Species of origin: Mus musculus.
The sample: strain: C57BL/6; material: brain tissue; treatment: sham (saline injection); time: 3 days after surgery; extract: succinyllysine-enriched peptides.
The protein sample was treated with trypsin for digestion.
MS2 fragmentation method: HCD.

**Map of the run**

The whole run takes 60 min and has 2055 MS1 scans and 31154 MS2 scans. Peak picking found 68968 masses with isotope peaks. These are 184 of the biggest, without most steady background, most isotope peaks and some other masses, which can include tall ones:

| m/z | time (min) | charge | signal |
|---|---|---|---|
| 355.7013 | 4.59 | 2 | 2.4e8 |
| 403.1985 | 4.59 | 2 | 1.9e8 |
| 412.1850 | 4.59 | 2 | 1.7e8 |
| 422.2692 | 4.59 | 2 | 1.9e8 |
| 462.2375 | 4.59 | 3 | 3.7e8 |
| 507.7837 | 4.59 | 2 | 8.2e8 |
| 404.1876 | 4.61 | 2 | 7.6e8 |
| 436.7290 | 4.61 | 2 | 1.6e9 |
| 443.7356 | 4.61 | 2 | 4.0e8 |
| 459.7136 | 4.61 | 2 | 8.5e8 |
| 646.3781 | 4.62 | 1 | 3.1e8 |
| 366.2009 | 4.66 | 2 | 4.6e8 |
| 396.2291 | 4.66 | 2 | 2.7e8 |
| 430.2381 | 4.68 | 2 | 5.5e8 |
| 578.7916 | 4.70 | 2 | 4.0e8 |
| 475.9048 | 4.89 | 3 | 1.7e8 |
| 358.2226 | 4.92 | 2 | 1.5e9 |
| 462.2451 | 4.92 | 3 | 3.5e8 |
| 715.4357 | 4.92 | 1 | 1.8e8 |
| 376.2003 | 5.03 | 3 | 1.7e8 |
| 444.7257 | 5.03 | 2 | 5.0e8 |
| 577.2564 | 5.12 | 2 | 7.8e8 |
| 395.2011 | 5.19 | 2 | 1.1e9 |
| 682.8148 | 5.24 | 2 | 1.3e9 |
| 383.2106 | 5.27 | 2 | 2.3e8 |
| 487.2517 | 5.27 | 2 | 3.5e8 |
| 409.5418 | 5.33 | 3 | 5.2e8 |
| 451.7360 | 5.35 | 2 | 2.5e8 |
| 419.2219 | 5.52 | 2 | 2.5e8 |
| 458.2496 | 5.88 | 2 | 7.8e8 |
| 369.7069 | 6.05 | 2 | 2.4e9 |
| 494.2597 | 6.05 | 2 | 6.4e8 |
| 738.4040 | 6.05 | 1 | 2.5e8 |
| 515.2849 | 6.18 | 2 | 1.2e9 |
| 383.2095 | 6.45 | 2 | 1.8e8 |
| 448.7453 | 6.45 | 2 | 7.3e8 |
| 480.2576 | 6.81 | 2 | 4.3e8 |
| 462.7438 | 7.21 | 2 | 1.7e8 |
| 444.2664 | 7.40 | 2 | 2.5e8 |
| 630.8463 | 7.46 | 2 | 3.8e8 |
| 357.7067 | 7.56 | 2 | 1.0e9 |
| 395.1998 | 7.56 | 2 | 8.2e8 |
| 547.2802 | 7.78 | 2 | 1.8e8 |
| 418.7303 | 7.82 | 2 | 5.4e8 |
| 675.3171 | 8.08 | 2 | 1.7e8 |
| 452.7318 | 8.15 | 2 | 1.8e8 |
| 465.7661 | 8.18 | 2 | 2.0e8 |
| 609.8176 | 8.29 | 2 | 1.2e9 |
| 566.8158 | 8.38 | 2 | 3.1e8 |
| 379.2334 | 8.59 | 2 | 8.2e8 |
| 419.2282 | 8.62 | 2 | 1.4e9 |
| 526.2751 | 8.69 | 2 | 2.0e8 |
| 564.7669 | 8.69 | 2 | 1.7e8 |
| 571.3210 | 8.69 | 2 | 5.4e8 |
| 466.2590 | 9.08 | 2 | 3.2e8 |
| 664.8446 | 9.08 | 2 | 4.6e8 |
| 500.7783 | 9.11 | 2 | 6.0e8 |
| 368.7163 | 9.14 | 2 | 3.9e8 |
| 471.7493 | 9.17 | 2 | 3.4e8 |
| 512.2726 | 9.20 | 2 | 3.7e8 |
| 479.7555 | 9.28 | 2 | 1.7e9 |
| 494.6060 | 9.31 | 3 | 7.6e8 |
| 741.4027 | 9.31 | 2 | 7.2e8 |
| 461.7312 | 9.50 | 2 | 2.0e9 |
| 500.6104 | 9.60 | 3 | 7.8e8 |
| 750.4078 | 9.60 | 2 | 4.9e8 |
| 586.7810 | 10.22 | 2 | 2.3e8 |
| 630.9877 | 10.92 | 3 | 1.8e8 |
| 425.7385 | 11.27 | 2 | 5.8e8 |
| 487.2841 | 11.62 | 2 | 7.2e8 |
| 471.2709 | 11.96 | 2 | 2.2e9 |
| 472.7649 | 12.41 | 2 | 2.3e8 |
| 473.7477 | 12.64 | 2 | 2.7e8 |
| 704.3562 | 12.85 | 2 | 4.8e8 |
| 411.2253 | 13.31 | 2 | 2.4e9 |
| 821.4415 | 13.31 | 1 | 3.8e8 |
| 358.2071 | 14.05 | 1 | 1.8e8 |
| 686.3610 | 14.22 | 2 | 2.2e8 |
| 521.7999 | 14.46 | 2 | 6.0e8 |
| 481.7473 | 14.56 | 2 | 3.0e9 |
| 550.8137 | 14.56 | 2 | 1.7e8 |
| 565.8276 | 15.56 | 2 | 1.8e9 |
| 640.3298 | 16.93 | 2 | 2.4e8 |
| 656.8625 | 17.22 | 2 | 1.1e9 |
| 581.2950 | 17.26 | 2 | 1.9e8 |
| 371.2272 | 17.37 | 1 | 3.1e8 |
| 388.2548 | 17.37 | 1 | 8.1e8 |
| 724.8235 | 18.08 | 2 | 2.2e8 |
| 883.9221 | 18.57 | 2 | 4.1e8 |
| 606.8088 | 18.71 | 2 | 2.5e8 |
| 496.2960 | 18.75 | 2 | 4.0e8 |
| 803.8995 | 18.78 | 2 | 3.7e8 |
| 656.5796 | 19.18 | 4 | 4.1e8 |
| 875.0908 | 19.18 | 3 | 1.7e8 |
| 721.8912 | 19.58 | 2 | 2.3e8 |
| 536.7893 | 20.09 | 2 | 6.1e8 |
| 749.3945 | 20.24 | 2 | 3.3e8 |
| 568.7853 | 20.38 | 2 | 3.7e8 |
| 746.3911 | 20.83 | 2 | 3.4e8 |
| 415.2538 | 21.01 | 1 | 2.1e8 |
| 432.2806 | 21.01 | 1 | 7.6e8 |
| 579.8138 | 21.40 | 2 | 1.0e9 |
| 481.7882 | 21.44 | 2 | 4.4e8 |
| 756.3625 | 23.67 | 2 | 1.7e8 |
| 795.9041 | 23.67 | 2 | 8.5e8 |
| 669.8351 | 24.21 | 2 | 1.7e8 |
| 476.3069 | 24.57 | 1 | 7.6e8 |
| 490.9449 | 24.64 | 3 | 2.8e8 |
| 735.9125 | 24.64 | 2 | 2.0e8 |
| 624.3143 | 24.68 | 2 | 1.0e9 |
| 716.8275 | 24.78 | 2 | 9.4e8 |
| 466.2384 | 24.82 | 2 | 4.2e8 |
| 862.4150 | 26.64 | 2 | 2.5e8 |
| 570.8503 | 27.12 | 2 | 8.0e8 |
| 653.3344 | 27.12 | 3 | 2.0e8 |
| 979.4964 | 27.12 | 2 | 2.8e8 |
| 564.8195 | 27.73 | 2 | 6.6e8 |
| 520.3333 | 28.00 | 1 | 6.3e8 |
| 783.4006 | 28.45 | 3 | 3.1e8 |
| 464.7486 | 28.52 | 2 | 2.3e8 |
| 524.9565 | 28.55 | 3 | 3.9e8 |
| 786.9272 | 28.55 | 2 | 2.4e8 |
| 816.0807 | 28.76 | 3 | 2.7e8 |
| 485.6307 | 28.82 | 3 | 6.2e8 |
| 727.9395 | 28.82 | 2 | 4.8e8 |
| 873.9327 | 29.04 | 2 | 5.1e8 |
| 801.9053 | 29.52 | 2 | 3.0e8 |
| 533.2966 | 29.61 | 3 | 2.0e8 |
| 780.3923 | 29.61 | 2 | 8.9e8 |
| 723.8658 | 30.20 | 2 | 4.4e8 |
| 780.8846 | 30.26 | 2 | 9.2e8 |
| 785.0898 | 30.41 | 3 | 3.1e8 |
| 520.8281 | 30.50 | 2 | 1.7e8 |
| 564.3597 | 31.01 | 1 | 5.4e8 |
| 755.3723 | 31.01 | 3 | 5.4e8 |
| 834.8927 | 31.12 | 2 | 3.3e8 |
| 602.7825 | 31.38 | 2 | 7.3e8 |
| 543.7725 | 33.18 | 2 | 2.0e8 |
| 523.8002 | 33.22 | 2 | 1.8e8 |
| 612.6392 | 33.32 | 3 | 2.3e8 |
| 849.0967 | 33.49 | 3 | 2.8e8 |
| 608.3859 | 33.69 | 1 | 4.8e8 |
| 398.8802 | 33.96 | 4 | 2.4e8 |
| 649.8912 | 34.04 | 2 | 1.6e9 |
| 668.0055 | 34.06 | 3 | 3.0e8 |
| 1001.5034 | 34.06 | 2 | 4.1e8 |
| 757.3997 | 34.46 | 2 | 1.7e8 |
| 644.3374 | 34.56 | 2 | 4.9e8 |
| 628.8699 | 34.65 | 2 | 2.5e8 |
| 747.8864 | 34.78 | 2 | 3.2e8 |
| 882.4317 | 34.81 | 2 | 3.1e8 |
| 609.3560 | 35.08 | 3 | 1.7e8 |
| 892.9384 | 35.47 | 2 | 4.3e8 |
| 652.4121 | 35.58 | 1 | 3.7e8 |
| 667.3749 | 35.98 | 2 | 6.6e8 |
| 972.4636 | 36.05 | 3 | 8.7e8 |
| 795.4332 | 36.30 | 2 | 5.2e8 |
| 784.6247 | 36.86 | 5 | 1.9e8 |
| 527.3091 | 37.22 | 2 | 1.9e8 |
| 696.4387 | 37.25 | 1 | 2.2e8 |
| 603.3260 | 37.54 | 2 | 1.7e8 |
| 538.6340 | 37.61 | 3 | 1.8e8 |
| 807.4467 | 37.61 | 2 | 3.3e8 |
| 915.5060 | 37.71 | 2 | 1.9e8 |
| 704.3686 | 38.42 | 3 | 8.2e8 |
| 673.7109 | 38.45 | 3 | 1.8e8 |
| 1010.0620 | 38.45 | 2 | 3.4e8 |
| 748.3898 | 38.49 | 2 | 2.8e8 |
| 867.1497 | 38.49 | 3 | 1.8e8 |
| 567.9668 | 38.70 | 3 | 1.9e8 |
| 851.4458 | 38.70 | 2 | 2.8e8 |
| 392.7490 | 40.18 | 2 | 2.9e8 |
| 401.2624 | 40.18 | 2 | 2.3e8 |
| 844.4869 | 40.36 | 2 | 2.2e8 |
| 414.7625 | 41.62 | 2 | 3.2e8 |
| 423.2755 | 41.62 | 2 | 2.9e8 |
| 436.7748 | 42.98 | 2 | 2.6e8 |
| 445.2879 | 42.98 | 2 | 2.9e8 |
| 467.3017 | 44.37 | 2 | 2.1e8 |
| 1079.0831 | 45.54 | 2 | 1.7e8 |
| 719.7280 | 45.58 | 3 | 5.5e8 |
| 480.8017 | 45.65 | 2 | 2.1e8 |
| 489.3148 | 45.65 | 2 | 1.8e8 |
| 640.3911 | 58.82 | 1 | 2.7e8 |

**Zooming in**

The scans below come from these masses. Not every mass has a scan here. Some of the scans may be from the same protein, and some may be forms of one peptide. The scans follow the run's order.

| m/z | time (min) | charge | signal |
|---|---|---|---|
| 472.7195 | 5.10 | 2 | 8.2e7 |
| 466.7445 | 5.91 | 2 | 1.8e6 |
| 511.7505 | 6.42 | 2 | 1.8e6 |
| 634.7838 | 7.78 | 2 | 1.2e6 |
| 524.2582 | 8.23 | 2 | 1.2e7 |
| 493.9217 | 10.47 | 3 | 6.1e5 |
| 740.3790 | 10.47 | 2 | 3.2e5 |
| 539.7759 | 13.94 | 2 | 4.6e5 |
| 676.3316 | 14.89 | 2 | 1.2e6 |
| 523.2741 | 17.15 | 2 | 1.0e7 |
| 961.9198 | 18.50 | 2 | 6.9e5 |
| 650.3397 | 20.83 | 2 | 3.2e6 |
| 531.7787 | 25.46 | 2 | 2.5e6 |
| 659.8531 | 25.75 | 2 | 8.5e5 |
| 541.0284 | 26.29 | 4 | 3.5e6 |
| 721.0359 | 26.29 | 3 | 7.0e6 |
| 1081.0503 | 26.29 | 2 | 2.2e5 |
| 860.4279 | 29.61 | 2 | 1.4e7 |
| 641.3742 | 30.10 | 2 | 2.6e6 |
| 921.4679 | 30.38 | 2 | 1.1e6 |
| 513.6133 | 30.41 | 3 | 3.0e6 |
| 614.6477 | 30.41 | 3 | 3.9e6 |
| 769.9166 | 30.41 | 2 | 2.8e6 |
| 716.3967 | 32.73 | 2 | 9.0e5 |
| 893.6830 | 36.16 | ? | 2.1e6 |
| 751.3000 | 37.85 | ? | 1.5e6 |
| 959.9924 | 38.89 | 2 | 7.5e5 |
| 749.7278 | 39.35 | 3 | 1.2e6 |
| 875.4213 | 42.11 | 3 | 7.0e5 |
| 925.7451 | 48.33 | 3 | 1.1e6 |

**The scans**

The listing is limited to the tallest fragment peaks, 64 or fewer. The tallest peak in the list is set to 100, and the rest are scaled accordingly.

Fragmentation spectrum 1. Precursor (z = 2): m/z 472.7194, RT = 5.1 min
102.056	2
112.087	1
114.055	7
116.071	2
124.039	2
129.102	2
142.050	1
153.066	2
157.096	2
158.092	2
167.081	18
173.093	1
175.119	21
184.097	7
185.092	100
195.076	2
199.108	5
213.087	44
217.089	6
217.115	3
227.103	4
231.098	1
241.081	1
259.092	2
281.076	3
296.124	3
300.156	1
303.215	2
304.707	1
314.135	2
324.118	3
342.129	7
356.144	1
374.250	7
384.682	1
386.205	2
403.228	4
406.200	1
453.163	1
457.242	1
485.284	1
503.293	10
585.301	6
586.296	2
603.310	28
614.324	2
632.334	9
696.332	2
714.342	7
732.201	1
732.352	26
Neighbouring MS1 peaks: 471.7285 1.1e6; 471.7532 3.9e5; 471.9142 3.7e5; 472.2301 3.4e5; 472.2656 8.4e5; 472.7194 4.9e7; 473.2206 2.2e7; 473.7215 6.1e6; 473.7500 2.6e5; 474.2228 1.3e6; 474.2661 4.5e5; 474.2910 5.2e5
Identified fragments:
ion	m/z
y1+	175.119
y3+	403.228
y5+	603.310
y6+	732.352
b2+	213.087
b3+	342.129
y1-NH3+	158.092
y3-NH3+	386.205
y4-NH3+	457.242
y5-H2O+	585.301
y6-H2O+	714.342
b2-H2O+	195.076
b3-H2O+	324.118
b4-H2O+	453.163
a2+	185.092
a3+	314.135
int TE	231.098
int EE-H2O	241.081
int EE	259.092
int AID	300.156
imm. E	102.056
imm. R-NH3	112.087
Putative peptide: (pyro)-QTEEAIDR
Confidence: 65%
Runners-up: anything else - 35%

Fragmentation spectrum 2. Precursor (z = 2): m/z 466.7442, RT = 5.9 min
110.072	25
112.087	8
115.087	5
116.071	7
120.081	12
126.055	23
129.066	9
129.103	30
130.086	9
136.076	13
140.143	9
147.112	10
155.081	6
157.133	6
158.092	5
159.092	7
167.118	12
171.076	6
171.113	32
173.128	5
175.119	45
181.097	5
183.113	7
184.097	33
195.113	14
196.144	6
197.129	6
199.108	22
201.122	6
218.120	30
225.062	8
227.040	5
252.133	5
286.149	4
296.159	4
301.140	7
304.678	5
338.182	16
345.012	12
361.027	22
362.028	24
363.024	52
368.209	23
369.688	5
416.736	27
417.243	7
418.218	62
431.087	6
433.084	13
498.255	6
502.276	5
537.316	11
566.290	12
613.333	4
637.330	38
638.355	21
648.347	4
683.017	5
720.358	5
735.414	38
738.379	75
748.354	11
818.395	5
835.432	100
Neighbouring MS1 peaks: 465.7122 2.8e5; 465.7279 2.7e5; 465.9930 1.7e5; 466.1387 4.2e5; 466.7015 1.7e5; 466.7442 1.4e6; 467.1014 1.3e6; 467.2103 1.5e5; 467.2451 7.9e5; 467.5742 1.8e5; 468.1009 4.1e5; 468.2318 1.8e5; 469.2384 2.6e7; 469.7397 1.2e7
Identified fragments:
ion	m/z
y1+	175.119
y2+	338.182
y3+	566.290
y4+	637.330
y5+	738.379
y6+	835.432
y6++	418.218
b2+	195.113
b3+	296.159
y1-NH3+	158.092
y6-NH3+	818.395
a2+	167.118
int PTAK(succ)	498.255
imm. R-NH3	112.087
imm. Y	136.076
Putative peptide: PPTAK(succ)YR
Confidence: 90%

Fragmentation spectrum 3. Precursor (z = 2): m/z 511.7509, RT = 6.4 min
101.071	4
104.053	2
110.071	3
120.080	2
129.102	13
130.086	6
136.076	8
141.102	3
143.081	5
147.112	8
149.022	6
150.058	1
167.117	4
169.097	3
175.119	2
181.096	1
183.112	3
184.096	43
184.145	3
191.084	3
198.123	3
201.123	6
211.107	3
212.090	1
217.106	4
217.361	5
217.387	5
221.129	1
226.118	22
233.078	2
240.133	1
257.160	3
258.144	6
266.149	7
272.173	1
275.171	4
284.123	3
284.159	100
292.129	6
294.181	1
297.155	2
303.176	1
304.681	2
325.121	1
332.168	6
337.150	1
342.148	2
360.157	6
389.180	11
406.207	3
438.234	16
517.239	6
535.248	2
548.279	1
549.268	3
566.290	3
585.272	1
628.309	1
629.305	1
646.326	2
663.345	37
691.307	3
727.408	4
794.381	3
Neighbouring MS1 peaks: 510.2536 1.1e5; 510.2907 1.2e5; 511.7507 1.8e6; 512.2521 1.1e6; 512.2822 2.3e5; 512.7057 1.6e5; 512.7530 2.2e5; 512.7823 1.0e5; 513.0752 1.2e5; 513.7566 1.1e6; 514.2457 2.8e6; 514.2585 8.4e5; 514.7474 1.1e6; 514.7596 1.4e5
Identified fragments:
ion	m/z
y1+	147.112
y2+	275.171
y3+	438.234
y4+	566.290
y5+	663.345
y6+	794.381
b2+	360.157
b4+	585.272
y1-H2O+	129.102
y1-NH3+	130.086
y2-H2O+	257.160
y2-NH3+	258.144
y4-H2O+	548.279
y4-NH3+	549.268
y5-NH3+	646.326
y6-NH3++	389.180
b2-H2O+	342.148
a1+	201.123
a2+	332.168
int PQYQ	517.239
imm. Q	101.071
imm. M	104.053
imm. Y	136.076
Putative peptide: K(succ)MPQYQK
Confidence: 99%

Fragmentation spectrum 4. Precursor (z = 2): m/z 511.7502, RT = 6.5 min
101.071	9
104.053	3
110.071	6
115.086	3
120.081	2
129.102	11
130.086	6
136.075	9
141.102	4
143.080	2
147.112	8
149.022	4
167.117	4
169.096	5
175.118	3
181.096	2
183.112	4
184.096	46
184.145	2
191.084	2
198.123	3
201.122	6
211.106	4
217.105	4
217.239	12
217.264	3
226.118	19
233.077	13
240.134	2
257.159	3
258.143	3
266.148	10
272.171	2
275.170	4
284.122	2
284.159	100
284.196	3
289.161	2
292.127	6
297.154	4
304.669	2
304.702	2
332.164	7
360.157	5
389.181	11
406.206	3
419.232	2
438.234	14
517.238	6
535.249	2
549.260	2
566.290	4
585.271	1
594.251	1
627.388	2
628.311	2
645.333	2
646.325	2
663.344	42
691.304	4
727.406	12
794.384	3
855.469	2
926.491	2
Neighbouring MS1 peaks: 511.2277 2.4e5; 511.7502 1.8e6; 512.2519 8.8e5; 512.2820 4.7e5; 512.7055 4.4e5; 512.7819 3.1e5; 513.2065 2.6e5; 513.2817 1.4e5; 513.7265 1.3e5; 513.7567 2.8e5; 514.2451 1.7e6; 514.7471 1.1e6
The same precursor as scan 3 and at about the same time. Recurring here: scan 3's b2+, b4+, y1+, y2+, y3+, y4+, y5+ and y6+.
Identified fragments:
ion	m/z
y1+	147.112
y2+	275.170
y3+	438.234
y4+	566.290
y5+	663.344
y6+	794.384
b2+	360.157
b4+	585.271
y1-H2O+	129.102
y1-NH3+	130.086
y2-H2O+	257.159
y2-NH3+	258.143
y4-NH3+	549.260
y6-NH3++	389.181
a1+	201.122
a2+	332.164
int PQYQ	517.238
imm. Q	101.071
imm. M	104.053
imm. Y	136.075
Putative peptide: K(succ)MPQYQK
Confidence: 99%

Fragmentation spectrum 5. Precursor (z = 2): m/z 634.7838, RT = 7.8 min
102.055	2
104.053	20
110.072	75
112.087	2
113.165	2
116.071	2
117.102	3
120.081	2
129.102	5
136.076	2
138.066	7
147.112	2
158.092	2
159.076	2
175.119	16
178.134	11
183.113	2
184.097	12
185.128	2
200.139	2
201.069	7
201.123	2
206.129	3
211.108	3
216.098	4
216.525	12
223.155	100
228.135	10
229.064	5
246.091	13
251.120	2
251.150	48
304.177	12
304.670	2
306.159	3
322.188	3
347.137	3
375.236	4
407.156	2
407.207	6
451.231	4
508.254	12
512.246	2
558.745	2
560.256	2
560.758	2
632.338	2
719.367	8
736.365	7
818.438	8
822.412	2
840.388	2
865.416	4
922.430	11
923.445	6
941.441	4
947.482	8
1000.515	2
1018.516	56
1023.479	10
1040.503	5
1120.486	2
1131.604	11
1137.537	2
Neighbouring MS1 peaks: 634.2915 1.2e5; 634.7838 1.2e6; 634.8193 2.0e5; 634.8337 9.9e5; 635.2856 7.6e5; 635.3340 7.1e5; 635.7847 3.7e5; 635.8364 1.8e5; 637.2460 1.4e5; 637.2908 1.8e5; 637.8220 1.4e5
Identified fragments:
ion	m/z
y1+	175.119
y2+	306.159
y3+	407.207
y4+	508.254
y5+	736.365
y6+	865.416
y7+	922.430
y8+	1023.479
y8++	512.246
b2+	246.091
b3+	347.137
y1-NH3+	158.092
y9-NH3+	1120.486
y9-H2O++	560.256
b2-NH3+	229.064
imm. E	102.055
imm. M	104.053
imm. R-NH3	112.087
y9-H2O++ isotope	560.758
Putative peptide: MNTGEK(succ)TTMR
Confidence: 99%
Apparently also in the isolation window: HIAEVSQEVTR, charge 2, m/z 634.83; its peaks: b2+ 251.150, b3+ 322.188, y3+ 375.236, b4+ 451.231, y5+ 632.338, y6+ 719.367, y7+ 818.438, y8+ 947.482, y9+ 1018.516, y10+ 1131.604

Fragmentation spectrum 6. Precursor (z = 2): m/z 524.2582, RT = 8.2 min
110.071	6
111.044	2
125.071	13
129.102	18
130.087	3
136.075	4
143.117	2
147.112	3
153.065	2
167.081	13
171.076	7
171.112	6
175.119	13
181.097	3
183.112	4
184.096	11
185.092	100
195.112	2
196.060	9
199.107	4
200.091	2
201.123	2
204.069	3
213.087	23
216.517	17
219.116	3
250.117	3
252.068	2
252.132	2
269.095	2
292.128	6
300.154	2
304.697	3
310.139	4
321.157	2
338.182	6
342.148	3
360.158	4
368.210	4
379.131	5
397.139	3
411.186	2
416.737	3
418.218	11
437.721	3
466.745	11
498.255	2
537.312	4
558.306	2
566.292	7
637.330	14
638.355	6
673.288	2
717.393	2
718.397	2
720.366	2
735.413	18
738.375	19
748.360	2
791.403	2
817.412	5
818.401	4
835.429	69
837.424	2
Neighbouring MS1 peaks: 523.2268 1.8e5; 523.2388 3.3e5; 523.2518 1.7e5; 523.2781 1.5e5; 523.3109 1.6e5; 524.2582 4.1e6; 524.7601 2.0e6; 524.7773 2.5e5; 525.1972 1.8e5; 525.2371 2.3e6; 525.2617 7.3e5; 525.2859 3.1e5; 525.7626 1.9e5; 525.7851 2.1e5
Compared with scan 2, the neutral mass is about 115.03 Da heavier. The peaks in common include scan 2's y1+, y2+, y3+, y4+, y5+, y6+ and y6++. Moved by the same mass: scan 2's b2+ to 310.139 (b3+ here), b3+ to 411.186 (b4+ here).
Identified fragments:
ion	m/z
y1+	175.119
y2+	338.182
y3+	566.292
y4+	637.330
y5+	738.375
y6+	835.429
y6++	418.218
y7++	466.745
b2+	213.087
b3+	310.139
b4+	411.186
y2-NH3+	321.157
y5-H2O+	720.366
y6-H2O+	817.412
y6-NH3+	818.401
b3-H2O+	292.128
a2+	185.092
int PT-CO	171.112
int PT-H2O	181.097
int PP	195.112
int PT	199.107
int AK(succ)	300.154
int PTAK(succ)	498.255
imm. Y	136.075
Putative peptide: DPPTAK(succ)YR
Confidence: 99%

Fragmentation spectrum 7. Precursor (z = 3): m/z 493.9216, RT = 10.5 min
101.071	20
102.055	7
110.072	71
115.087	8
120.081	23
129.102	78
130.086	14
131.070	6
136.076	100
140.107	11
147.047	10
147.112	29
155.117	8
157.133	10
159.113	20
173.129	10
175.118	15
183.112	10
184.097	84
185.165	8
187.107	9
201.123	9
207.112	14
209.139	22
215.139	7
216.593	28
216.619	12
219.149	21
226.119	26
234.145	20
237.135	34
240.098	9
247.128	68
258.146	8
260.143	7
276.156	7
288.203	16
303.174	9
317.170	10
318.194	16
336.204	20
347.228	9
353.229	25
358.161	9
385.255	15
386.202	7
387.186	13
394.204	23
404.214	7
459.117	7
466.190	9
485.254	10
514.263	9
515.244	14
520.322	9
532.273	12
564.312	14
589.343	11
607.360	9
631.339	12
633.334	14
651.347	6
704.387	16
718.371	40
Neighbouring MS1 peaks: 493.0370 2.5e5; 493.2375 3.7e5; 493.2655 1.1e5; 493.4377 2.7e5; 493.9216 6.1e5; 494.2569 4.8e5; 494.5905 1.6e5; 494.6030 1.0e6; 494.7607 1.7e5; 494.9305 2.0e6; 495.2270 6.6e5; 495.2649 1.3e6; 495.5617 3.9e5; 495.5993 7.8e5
Identified fragments:
ion	m/z
y1+	147.112
y2+	234.145
y3+	347.228
y5+	704.387
b2+	260.143
b4+	485.254
y1-H2O+	129.102
y1-NH3+	130.086
imm. Q	101.071
imm. E	102.055
imm. Y	136.076
Putative peptide: KMPQYQK(succ)ELSK
Confidence: 99%

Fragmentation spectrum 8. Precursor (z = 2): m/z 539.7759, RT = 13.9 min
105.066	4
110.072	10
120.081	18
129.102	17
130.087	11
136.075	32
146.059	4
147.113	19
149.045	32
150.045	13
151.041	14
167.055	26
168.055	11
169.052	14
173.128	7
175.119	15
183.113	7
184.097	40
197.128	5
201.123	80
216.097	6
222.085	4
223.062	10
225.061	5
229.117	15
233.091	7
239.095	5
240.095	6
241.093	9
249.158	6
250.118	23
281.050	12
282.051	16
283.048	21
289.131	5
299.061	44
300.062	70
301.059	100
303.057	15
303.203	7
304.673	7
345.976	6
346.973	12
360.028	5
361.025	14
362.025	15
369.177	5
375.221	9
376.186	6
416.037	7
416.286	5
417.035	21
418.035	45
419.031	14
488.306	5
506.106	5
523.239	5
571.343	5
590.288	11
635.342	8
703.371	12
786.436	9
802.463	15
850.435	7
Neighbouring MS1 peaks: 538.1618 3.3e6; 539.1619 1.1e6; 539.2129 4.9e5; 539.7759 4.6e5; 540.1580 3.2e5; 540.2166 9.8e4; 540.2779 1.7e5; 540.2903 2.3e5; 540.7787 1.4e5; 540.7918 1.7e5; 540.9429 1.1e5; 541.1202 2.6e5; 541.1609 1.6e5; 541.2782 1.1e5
Identified fragments:
ion	m/z
y1+	147.113
y2+	375.221
y3+	488.306
y4+	635.342
y6+	850.435
b2+	229.117
y1-H2O+	129.102
y1-NH3+	130.087
y4-CH4SO+	571.343
y6-CH4SO+	786.436
a2+	201.123
Putative peptide: DLSQM(ox)LK(succ)K
Confidence: 99%

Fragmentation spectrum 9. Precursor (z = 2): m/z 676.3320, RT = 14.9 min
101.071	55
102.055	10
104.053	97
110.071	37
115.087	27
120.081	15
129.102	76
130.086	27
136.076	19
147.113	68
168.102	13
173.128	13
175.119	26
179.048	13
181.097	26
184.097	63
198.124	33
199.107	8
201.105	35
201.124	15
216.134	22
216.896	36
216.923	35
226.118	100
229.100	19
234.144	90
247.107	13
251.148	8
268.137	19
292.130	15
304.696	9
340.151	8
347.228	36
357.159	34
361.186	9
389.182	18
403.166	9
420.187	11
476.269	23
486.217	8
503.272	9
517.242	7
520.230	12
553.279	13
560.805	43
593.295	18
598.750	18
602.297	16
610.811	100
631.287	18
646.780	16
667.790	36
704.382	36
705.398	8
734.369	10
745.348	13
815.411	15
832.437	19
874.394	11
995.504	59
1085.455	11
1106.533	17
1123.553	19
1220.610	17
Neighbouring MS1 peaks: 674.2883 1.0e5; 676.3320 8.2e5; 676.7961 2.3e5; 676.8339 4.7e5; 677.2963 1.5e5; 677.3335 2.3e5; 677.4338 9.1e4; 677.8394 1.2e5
Compared with scan 7, the neutral mass is about 128.09 Da lighter. Shared peaks include that scan's y1+, y2+, y3+ and y5+. Shifted by that mass: scan 7's b4+ to 357.159 (b3+ here).
Identified fragments:
ion	m/z
y1+	147.113
y2+	234.144
y3+	347.228
y4+	476.269
y5+	704.382
y6+	832.437
y7+	995.504
y8+	1123.553
y9+	1220.610
y9++	610.811
b2+	229.100
b3+	357.159
y1-H2O+	129.102
y1-NH3+	130.086
y2-H2O+	216.134
y6-NH3+	815.411
y8-NH3+	1106.533
y8-H2O++	553.279
y9-NH3++	602.297
a2+	201.105
int LS-CO	173.128
int PQ-CO	198.124
int LS	201.124
int PQ	226.118
int QY	292.130
int PQY	389.182
int QYQ	420.187
int QK(succ)E	486.217
int PQYQ	517.242
int PQYQK(succ)	745.348
int PQYQK(succ)E	874.394
imm. Q	101.071
imm. E	102.055
imm. M	104.053
imm. Y	136.076
Putative peptide: MPQYQK(succ)ELSK
Confidence: 99%

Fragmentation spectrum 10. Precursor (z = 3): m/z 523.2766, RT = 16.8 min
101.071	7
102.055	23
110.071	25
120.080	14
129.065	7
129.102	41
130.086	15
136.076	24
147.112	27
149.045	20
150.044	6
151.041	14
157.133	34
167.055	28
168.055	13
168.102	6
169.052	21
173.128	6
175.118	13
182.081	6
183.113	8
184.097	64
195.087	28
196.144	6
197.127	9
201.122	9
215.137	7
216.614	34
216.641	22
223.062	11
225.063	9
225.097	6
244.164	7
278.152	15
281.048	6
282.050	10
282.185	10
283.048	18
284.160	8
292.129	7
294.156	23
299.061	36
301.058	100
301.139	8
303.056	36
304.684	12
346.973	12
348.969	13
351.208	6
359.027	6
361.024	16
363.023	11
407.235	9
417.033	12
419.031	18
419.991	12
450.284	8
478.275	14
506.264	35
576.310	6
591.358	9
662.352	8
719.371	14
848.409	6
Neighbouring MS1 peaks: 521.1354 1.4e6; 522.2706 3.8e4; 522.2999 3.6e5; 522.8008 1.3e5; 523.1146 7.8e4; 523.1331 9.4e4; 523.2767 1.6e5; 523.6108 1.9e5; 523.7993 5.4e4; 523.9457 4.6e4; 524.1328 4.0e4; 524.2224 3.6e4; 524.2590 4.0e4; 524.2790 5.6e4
Identified fragments:
ion	m/z
y1+	147.112
y2+	278.152
y3+	506.264
y5+	662.352
y6+	719.371
y7+	848.409
b5+	478.275
b6+	591.358
y1-H2O+	129.102
y1-NH3+	130.086
a2+	157.133
a5+	450.284
imm. E	102.055
imm. H	110.071
Putative peptide: AIGHVIEEGGVK(succ)MK
Confidence: 99%

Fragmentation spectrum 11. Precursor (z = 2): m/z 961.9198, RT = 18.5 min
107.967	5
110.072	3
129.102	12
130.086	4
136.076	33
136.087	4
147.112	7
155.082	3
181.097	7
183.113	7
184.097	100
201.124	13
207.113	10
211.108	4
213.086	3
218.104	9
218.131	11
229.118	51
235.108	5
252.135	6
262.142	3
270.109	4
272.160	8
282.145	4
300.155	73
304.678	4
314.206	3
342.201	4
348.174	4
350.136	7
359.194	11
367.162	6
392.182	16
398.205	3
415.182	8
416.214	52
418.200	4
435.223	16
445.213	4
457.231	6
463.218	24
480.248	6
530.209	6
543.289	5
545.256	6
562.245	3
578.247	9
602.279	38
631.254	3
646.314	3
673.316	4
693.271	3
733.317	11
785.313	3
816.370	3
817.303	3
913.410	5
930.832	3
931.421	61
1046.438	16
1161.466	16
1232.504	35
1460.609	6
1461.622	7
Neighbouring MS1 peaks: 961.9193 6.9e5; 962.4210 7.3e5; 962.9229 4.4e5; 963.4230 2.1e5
Identified fragments:
ion	m/z
y1+	147.112
y2+	262.142
y3+	359.194
y4+	416.214
y5+	545.256
y6+	602.279
y7+	733.317
y9+	931.421
y10+	1046.438
y11+	1161.466
y12+	1232.504
y13+	1460.609
b2+	229.118
b3+	300.155
b4+	463.218
y1-H2O+	129.102
y1-NH3+	130.086
y4-H2O+	398.205
y9-H2O+	913.410
b2-H2O+	211.108
b3-H2O+	282.145
b4-H2O+	445.213
b5-H2O+	673.316
a2+	201.124
a3+	272.160
a4+	435.223
int GP	155.082
int AY-CO	207.113
int DP	213.086
int AY	235.108
int GPD	270.109
int DAY	350.136
int YK(succ)	392.182
int K(succ)AD	415.182
int K(succ)ADD	530.209
int DAYK(succ)	578.247
imm. Y	136.076
y13+ isotope	1461.622
Putative peptide: LDAYK(succ)ADDPTMGEGPDK
Confidence: 99%

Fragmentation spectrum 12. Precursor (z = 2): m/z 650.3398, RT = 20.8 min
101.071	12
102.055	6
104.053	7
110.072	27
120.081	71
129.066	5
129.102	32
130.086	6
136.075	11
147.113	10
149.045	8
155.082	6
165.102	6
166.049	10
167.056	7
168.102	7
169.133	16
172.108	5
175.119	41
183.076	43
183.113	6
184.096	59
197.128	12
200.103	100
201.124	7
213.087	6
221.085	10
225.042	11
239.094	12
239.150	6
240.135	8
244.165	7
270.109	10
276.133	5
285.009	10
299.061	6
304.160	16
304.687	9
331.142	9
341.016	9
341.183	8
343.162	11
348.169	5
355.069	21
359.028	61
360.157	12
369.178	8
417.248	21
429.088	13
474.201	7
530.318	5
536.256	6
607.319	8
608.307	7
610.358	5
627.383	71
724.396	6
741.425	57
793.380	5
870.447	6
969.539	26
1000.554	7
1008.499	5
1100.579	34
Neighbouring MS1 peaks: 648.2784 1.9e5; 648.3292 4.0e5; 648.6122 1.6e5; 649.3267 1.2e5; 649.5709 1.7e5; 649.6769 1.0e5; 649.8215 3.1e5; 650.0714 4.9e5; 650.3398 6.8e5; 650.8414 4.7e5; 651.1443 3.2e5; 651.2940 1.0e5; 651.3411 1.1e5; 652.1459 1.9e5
Identified fragments:
ion	m/z
y1+	175.119
y2+	304.160
y3+	417.248
y5+	627.383
y6+	741.425
y7+	969.539
y8+	1100.579
b2+	200.103
b3+	331.142
y5-NH3+	610.358
y6-NH3+	724.396
b2-NH3+	183.076
a2+	172.108
int K(succ)N	343.162
int MK(succ)	360.157
int MK(succ)N	474.201
imm. Q	101.071
imm. E	102.055
imm. M	104.053
Putative peptide: AQMK(succ)NPILER
Confidence: 99%

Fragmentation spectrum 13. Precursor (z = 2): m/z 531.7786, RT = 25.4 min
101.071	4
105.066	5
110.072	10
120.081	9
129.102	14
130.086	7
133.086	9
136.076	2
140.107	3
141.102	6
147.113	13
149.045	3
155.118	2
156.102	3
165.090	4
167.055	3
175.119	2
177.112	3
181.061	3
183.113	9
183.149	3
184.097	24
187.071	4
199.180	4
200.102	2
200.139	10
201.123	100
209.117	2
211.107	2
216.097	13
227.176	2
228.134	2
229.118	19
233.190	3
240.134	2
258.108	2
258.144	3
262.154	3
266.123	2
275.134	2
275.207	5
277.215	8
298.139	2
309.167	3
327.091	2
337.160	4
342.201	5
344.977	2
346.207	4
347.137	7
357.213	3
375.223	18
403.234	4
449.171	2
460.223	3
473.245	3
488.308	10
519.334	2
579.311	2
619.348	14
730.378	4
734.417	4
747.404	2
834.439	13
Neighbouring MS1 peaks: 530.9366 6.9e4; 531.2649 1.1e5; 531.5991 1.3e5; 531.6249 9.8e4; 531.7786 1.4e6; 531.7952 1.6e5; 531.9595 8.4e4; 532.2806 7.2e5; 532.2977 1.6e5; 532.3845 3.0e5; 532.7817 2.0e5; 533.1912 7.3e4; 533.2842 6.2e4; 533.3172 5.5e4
Compared with scan 8, the neutral mass is about 15.99 Da lighter. Shared peaks include that scan's b2+, y1+, y2+ and y3+. Moved by the same mass: scan 8's y4+ to 619.348, y6+ to 834.439.
Identified fragments:
ion	m/z
y1+	147.113
y2+	375.223
y3+	488.308
y4+	619.348
y5+	747.404
y6+	834.439
b2+	229.118
y1-H2O+	129.102
y1-NH3+	130.086
y2-H2O+	357.213
y5-NH3+	730.378
b2-H2O+	211.107
b3-H2O+	298.139
a2+	201.123
int SQ	216.097
int LK(succ)	342.201
int SQM	347.137
int LSQM	460.223
int MLK(succ)	473.245
imm. Q	101.071
Putative peptide: DLSQMLK(succ)K
Confidence: 99%

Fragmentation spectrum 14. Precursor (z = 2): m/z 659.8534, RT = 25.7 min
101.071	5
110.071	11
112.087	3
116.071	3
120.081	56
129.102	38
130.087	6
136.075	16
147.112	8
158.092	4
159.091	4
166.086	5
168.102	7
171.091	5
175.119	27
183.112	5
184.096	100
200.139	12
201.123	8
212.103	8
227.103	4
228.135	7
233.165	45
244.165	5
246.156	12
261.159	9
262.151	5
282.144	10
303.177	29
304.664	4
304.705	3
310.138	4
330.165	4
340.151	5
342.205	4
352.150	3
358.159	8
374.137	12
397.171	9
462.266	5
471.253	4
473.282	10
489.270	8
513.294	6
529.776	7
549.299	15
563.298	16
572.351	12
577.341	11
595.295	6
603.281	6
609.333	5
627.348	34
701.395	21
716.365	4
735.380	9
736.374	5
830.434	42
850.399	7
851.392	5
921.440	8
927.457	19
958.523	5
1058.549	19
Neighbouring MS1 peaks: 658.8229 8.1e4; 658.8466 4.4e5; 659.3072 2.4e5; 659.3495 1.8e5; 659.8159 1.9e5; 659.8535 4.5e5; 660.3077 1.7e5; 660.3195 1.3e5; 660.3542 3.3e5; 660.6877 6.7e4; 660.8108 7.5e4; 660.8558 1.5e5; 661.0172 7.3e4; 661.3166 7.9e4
Identified fragments:
ion	m/z
y1+	175.119
y2+	246.156
y4+	473.282
y5+	572.351
y6+	701.395
y7+	830.434
y8+	1058.549
y8++	529.776
b2+	261.159
b3+	489.270
y1-NH3+	158.092
a2+	233.165
int EEV-H2O	340.151
int EEV	358.159
imm. R-NH3	112.087
imm. F	120.081
Putative peptide: FLK(succ)EEVNIAR
Confidence: 99%

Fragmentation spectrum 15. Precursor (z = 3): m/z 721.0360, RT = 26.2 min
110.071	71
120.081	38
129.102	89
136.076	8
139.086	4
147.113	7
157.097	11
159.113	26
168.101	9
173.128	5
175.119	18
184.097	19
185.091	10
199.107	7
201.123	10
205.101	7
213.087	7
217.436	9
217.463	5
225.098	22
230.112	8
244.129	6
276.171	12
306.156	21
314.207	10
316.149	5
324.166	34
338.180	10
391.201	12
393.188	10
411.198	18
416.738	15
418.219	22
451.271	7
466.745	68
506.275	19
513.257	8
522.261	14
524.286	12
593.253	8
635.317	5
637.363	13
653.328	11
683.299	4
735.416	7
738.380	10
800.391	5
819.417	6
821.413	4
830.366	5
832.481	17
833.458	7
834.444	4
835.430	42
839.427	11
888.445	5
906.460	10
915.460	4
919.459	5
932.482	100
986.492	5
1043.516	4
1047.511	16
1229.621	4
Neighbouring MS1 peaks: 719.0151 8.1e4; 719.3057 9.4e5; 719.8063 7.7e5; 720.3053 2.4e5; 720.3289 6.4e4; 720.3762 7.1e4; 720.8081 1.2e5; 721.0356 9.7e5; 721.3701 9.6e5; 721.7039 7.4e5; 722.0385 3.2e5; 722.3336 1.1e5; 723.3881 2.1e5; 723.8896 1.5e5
Compared with scan 6, the neutral mass is about 1113.58 Da heavier. Recurring here: that scan's y1+, y2+, y5+, y6+, y6++ and y7++.
Identified fragments:
ion	m/z
y1+	175.119
y2+	338.180
y5+	738.380
y6+	835.430
y6++	418.219
y7+	932.482
y7++	466.745
y8+	1047.511
y13++	819.417
b3+	324.166
b4+	411.198
b5+	524.286
b6+	637.363
b8+	839.427
b9+	986.492
b11+	1229.621
y7-NH3+	915.460
y10-NH3++	653.328
b3-H2O+	306.156
b4-H2O+	393.188
b5-H2O+	506.275
b8-H2O+	821.413
a2+	159.113
int SL-CO	173.128
int DP-CO	185.091
int PT	199.107
int SL	201.123
int DP	213.087
int HS	225.098
int KD	244.129
int FK	276.171
int SLI	314.207
int ISD	316.149
int DFK	391.201
imm. H	110.071
imm. F	120.081
imm. Y	136.076
Putative peptide: SVHSLISDFKDPPTAK(succ)YR
Confidence: 99%

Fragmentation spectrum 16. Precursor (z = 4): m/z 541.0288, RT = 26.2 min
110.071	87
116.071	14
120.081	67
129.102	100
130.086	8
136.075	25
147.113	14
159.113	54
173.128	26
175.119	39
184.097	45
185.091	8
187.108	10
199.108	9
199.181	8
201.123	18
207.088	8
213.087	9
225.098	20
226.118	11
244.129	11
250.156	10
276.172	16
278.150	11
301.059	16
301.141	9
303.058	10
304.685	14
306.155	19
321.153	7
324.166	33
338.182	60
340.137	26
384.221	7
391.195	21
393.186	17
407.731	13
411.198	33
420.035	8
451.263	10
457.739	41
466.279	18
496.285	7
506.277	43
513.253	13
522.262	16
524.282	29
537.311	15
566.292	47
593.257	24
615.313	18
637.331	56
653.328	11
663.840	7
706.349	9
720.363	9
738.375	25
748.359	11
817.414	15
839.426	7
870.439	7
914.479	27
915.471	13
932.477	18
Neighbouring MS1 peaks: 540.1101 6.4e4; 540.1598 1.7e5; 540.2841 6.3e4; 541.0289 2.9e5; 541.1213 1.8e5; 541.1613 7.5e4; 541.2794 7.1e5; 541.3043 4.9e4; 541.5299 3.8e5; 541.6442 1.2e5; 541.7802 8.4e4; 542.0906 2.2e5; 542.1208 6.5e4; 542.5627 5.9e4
Same neutral mass as scan 15, at another charge and at about the same time. Shared peaks include scan 15's b3+, b4+, b5+, b8+, y1+, y2+, y5+ and y7+.
Identified fragments:
ion	m/z
y1+	175.119
y2+	338.182
y3+	566.292
y4+	637.331
y5+	738.375
y7+	932.477
b2+	187.108
b3+	324.166
b4+	411.198
b5+	524.282
b8+	839.426
b11++	615.313
b12++	663.840
y2-NH3+	321.153
y5-H2O+	720.363
y6-H2O+	817.414
y7-H2O+	914.479
y7-H2O++	457.739
y10-NH3++	653.328
b3-H2O+	306.155
b4-H2O+	393.186
b5-H2O+	506.277
a2+	159.113
a5+	496.285
int SL-CO	173.128
int DP-CO	185.091
int PT	199.108
int SL	201.123
int HS-H2O	207.088
int DP	213.087
int HS	225.098
int KD	244.129
int FK	276.172
int DFK	391.195
int HSLI	451.263
imm. H	110.071
imm. F	120.081
imm. Y	136.075
Putative peptide: SVHSLISDFKDPPTAK(succ)YR
Confidence: 99%

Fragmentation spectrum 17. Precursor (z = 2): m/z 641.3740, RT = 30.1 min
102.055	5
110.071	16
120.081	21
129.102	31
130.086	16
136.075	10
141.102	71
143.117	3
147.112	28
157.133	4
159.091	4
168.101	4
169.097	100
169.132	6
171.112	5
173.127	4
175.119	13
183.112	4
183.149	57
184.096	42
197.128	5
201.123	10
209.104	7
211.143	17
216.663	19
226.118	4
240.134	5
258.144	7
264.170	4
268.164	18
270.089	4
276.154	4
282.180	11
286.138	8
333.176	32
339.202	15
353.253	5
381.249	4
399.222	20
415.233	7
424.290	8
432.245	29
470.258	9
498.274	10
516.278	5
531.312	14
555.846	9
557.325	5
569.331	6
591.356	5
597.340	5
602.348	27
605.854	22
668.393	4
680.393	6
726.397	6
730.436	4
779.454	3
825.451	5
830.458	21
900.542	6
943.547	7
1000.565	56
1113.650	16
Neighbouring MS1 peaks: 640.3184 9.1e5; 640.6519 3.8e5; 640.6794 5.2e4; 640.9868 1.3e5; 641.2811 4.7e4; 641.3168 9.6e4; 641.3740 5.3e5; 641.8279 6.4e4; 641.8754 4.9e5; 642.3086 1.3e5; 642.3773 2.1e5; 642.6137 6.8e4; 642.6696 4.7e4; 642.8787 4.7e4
Identified fragments:
ion	m/z
y1+	147.112
y2+	276.154
y3+	333.176
y4+	432.245
y5+	531.312
y6+	602.348
y7+	830.458
y8+	943.547
y9+	1000.565
y10+	1113.650
y10++	557.325
y11++	605.854
b2+	169.097
b3+	282.180
b4+	339.202
b6+	680.393
y1-H2O+	129.102
y1-NH3+	130.086
y2-H2O+	258.144
y11-NH3++	597.340
b3-H2O+	264.170
a2+	141.102
int IG-CO	143.117
int IG	171.112
int PI-CO	183.149
int PI	211.143
int PIG	268.164
int VGE	286.138
int PIGL	381.249
int GLK(succ)	399.222
int GLK(succ)A	470.258
imm. E	102.055
Putative peptide: APIGLK(succ)AVVGEK
Confidence: 95%

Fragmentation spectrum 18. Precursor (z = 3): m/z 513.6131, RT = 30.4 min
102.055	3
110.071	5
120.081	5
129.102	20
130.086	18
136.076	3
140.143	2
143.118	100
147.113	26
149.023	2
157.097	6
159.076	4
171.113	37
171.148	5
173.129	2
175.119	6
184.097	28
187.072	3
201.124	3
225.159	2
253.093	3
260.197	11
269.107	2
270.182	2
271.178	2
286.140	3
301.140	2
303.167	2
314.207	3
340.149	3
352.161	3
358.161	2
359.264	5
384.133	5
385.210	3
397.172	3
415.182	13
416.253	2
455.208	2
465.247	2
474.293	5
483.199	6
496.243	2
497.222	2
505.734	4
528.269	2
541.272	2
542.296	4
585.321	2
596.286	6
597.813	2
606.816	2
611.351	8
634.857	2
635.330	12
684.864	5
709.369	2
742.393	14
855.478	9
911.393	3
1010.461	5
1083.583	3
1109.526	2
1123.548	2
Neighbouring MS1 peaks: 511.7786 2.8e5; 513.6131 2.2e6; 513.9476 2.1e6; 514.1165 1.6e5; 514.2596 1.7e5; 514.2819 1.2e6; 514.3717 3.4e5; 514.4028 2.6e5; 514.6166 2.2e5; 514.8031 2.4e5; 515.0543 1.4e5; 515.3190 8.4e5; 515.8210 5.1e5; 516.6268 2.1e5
Identified fragments:
ion	m/z
y1+	147.113
y2+	260.197
y3+	359.264
y4+	474.293
y5+	611.351
y6+	742.393
y7+	855.478
y8+	1083.583
y8++	542.296
y9++	606.816
y10++	635.330
y11++	684.864
b2+	171.113
b3+	270.182
y1-H2O+	129.102
y1-NH3+	130.086
y9-H2O++	597.813
a2+	143.118
int VG	157.097
int GE-CO	159.076
int GE	187.072
int HD	253.093
int MH	269.107
int VGE	286.140
int EK(succ)-H2O	340.149
int HDV	352.161
int EK(succ)	358.161
int MHD	384.133
int VVGE	385.210
int GEK(succ)-H2O	397.172
int GEK(succ)	415.182
int HDVI	465.247
int MHDV	483.199
int GEK(succ)I	528.269
imm. E	102.055
imm. H	110.071
Putative peptide: AVVGEK(succ)IMHDVIK
Confidence: 99%

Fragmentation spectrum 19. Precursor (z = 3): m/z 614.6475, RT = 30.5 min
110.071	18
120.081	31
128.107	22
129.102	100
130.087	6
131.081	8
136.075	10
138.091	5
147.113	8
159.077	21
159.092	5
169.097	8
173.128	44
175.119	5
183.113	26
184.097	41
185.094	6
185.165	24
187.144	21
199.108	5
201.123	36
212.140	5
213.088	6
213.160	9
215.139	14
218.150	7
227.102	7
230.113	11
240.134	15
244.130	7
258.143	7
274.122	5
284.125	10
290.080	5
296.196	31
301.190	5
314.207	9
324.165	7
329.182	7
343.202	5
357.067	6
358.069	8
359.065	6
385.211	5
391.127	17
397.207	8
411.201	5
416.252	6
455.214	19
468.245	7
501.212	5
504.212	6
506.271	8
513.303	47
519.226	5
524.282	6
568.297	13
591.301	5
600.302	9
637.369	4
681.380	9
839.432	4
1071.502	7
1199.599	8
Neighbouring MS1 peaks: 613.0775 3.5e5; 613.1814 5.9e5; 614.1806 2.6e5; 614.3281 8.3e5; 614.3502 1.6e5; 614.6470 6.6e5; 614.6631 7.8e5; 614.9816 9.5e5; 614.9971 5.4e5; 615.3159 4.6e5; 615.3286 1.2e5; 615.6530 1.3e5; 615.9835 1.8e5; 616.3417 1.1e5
Compared with scan 16, this peptide measures about 319.17 Da lighter. Shared peaks include scan 16's b3+, b4+, b5+ and b8+.
Identified fragments:
ion	m/z
y1+	147.113
y2+	218.150
y4+	416.252
y5+	513.303
b3+	324.165
b4+	411.201
b5+	524.282
b6+	637.369
b8+	839.432
y1-H2O+	129.102
y1-NH3+	130.087
y2-NH3+	201.123
y3-H2O+	301.190
b2-H2O+	169.097
b5-H2O+	506.271
int SLI-H2O	296.196
int SLI	314.207
imm. H	110.071
imm. F	120.081
Putative peptide: SVHSLISDFK(succ)DPPTAK
Confidence: 99%

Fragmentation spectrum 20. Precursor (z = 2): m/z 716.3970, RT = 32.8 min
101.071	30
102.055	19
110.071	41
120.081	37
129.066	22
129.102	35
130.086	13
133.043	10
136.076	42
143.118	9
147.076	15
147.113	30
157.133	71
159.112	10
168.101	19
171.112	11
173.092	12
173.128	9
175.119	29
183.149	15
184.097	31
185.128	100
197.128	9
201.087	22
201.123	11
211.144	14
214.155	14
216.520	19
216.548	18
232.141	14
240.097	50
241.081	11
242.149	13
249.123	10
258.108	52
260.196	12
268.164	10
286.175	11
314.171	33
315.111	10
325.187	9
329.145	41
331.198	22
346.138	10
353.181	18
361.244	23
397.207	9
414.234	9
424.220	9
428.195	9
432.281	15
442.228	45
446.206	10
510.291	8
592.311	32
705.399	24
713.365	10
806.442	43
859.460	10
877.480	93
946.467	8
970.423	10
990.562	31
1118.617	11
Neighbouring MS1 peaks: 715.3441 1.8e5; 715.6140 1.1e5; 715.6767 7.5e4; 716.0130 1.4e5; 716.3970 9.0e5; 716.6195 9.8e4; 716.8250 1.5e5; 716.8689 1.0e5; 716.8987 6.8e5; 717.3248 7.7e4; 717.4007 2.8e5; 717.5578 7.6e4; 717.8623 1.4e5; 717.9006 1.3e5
Identified fragments:
ion	m/z
y1+	147.113
y2+	260.196
y3+	361.244
y4+	432.281
y5+	592.311
y6+	705.399
y7+	806.442
y8+	877.480
y9+	990.562
y10+	1118.617
b2+	185.128
b3+	314.171
b4+	442.228
y1-H2O+	129.102
y1-NH3+	130.086
b4-H2O+	424.220
a2+	157.133
a3+	286.175
a4+	414.234
int AT	173.092
int AE	201.087
int QI-CO	214.155
int EQ-H2O	240.097
int QI	242.149
int EQ	258.108
int AEQ	329.145
int ATLC(cam)	446.206
imm. Q	101.071
imm. E	102.055
imm. C(cam)	133.043
Putative peptide: LAEQIATLC(cam)ATLK
Confidence: 99%

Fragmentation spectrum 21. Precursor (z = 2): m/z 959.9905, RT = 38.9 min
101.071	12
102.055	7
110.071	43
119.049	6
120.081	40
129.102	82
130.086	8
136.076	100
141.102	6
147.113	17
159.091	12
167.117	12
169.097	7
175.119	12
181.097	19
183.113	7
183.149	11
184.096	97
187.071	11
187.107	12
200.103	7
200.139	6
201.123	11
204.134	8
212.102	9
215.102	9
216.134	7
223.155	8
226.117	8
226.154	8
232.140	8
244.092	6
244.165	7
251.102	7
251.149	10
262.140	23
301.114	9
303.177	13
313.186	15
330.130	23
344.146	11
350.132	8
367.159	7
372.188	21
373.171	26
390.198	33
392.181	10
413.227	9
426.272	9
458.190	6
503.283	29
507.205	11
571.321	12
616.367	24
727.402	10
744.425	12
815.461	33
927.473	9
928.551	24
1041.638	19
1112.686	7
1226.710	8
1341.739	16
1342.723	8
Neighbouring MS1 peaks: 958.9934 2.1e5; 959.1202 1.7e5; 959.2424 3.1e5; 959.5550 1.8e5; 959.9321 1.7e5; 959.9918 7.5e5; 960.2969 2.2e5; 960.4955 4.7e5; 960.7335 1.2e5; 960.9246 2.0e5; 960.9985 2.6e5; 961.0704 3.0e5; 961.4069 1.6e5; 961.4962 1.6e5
Identified fragments:
ion	m/z
y1+	147.113
y2+	262.140
y3+	390.198
y4+	503.283
y5+	616.367
y6+	744.425
y7+	815.461
y8+	928.551
y9+	1041.638
y11+	1226.710
y12+	1341.739
b2+	187.071
b3+	350.132
y1-H2O+	129.102
y1-NH3+	130.086
y3-H2O+	372.188
y3-NH3+	373.171
y6-NH3+	727.402
int DNA	301.114
int LAQ	313.186
int LLAQ	426.272
int K(succ)DN	458.190
int YK(succ)D	507.205
imm. Q	101.071
imm. E	102.055
imm. Y	136.076
Putative peptide: GEYK(succ)DNALLAQLIQDK
Confidence: 99%

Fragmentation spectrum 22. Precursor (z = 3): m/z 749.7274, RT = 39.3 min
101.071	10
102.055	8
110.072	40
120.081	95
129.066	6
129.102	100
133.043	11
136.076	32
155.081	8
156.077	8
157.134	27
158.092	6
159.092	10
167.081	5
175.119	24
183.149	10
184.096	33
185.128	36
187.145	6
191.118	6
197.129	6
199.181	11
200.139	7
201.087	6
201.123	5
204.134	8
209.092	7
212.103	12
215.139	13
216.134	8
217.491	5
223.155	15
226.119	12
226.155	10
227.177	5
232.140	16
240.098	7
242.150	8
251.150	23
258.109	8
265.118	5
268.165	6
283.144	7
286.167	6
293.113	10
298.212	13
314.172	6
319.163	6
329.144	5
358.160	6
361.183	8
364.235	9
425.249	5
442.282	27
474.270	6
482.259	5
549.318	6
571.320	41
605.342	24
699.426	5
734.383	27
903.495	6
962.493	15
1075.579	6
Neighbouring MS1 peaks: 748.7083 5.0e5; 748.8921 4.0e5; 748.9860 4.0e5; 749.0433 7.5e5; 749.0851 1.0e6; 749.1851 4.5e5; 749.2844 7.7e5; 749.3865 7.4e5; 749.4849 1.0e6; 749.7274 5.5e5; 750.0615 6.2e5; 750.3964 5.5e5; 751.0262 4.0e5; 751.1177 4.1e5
Relative to scan 20, this peptide measures about 815.38 Da heavier. Shared peaks include that scan's b2+ and b3+. Moved by the same mass: scan 20's y1+ to 962.493 (y7+ here), y2+ to 1075.579 (y8+ here).
Identified fragments:
ion	m/z
y1+	175.119
y4+	442.282
y5+	605.342
y6+	734.383
y7+	962.493
y8+	1075.579
b2+	185.128
b3+	314.172
y1-NH3+	158.092
y4-NH3+	425.249
a2+	157.134
int PAV	268.165
int AEQ	329.144
imm. Q	101.071
imm. E	102.055
imm. C(cam)	133.043
imm. Y	136.076
Putative peptide: LAEQIATLC(cam)ATLK(succ)EYPAVR
Confidence: 90%

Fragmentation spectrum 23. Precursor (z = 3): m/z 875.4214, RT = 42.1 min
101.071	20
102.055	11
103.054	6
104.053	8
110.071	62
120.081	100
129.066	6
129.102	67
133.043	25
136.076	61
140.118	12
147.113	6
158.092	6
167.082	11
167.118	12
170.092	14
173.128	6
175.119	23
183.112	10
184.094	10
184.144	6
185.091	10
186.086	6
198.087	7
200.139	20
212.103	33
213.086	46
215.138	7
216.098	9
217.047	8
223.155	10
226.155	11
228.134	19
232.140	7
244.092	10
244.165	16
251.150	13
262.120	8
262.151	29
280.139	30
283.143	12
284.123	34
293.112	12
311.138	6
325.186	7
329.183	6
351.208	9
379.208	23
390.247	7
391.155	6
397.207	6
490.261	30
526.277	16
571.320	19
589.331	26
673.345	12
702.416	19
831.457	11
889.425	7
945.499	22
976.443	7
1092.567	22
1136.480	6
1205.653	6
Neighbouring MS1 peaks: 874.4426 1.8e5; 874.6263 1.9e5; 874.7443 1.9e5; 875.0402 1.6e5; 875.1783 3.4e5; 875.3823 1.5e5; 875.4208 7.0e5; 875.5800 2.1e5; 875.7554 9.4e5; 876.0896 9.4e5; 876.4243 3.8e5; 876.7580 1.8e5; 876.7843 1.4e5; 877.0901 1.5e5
Identified fragments:
ion	m/z
y1+	175.119
y2+	262.151
y3+	490.261
y4+	589.331
y5+	702.416
y6+	831.457
y7+	945.499
y8+	1092.567
y9+	1205.653
b3+	280.139
b4+	379.208
b5+	526.277
b6+	673.345
b8+	889.425
b9+	976.443
b10+	1136.480
y1-NH3+	158.092
y4-H2O+	571.320
int PD-CO	185.091
int PD	213.086
int NE-CO	216.098
int NE	244.092
int FN	262.120
int PDA	284.123
int PDAL	397.207
imm. E	102.055
imm. H	110.071
imm. F	120.081
imm. C(cam)	133.043
Putative peptide: AAHVFFTDSC(cam)PDALFNELVK(succ)SR
Confidence: 99%

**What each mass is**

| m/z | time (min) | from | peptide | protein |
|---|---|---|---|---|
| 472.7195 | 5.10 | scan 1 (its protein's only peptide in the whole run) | (pyro)-QTEEAIDR (uncertain) | Dse, if the peptide is right (rests on one peptide) |
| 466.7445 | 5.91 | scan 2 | PPTAK(succ)YR | Stxbp1 |
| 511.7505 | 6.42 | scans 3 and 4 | K(succ)MPQYQK | Stxbp1 (or a close relative) |
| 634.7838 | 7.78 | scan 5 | MNTGEK(succ)TTMR | Stxbp1 |
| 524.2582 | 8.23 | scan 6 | DPPTAK(succ)YR | Stxbp1 |
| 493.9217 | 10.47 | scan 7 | KMPQYQK(succ)ELSK | Stxbp1 |
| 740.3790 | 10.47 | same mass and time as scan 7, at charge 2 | KMPQYQK(succ)ELSK | Stxbp1 |
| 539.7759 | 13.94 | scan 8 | DLSQM(ox)LK(succ)K | Stxbp1 |
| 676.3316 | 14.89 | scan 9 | MPQYQK(succ)ELSK | Stxbp1 |
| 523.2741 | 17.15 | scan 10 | AIGHVIEEGGVK(succ)MK | Septin3 |
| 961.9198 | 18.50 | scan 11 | LDAYK(succ)ADDPTMGEGPDK | Stxbp1 |
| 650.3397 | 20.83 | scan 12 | AQMK(succ)NPILER | Stxbp1 |
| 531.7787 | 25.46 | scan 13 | DLSQMLK(succ)K | Stxbp1 |
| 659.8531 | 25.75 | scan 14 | FLK(succ)EEVNIAR | Septin3 |
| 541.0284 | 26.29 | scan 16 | SVHSLISDFKDPPTAK(succ)YR | Stxbp1 |
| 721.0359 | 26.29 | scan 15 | SVHSLISDFKDPPTAK(succ)YR | Stxbp1 |
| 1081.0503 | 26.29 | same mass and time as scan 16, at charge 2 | SVHSLISDFKDPPTAK(succ)YR | Stxbp1 |
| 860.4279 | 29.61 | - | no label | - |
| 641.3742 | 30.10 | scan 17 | APIGLK(succ)AVVGEK | Stxbp1 (or a close relative) |
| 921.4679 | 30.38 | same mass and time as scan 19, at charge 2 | SVHSLISDFK(succ)DPPTAK | Stxbp1 |
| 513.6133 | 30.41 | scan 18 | AVVGEK(succ)IMHDVIK | Stxbp1 |
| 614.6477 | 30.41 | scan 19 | SVHSLISDFK(succ)DPPTAK | Stxbp1 |
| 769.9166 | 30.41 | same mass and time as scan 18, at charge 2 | AVVGEK(succ)IMHDVIK | Stxbp1 |
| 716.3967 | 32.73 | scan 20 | LAEQIATLC(cam)ATLK | Stxbp1 |
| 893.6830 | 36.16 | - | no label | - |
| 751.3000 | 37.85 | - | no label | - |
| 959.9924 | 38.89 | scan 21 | GEYK(succ)DNALLAQLIQDK | Stxbp1 |
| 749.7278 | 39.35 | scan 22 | LAEQIATLC(cam)ATLK(succ)EYPAVR | Stxbp1 |
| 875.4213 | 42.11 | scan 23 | AAHVFFTDSC(cam)PDALFNELVK(succ)SR | Stxbp1 |
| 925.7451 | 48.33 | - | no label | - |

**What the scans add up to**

- Scans 2, 3, 4, 5, 6, 7, 8, 9, 11, 12, 13, 15, 16, 17, 18, 19, 20, 21, 22 and 23: 17 peptides of Syntaxin-binding protein 1 (Stxbp1, O08599). These scans cover residues 2-20, 83-122, 162-190, 193-225 and 316-343 of its 594 residues. 2 of the peptides could also come from a close relative.
- Scans 10 and 14: 2 peptides of Neuronal-specific septin-3 (Septin3, Q9Z1S5). These scans cover residues 107-120 and 153-162 of its 350 residues.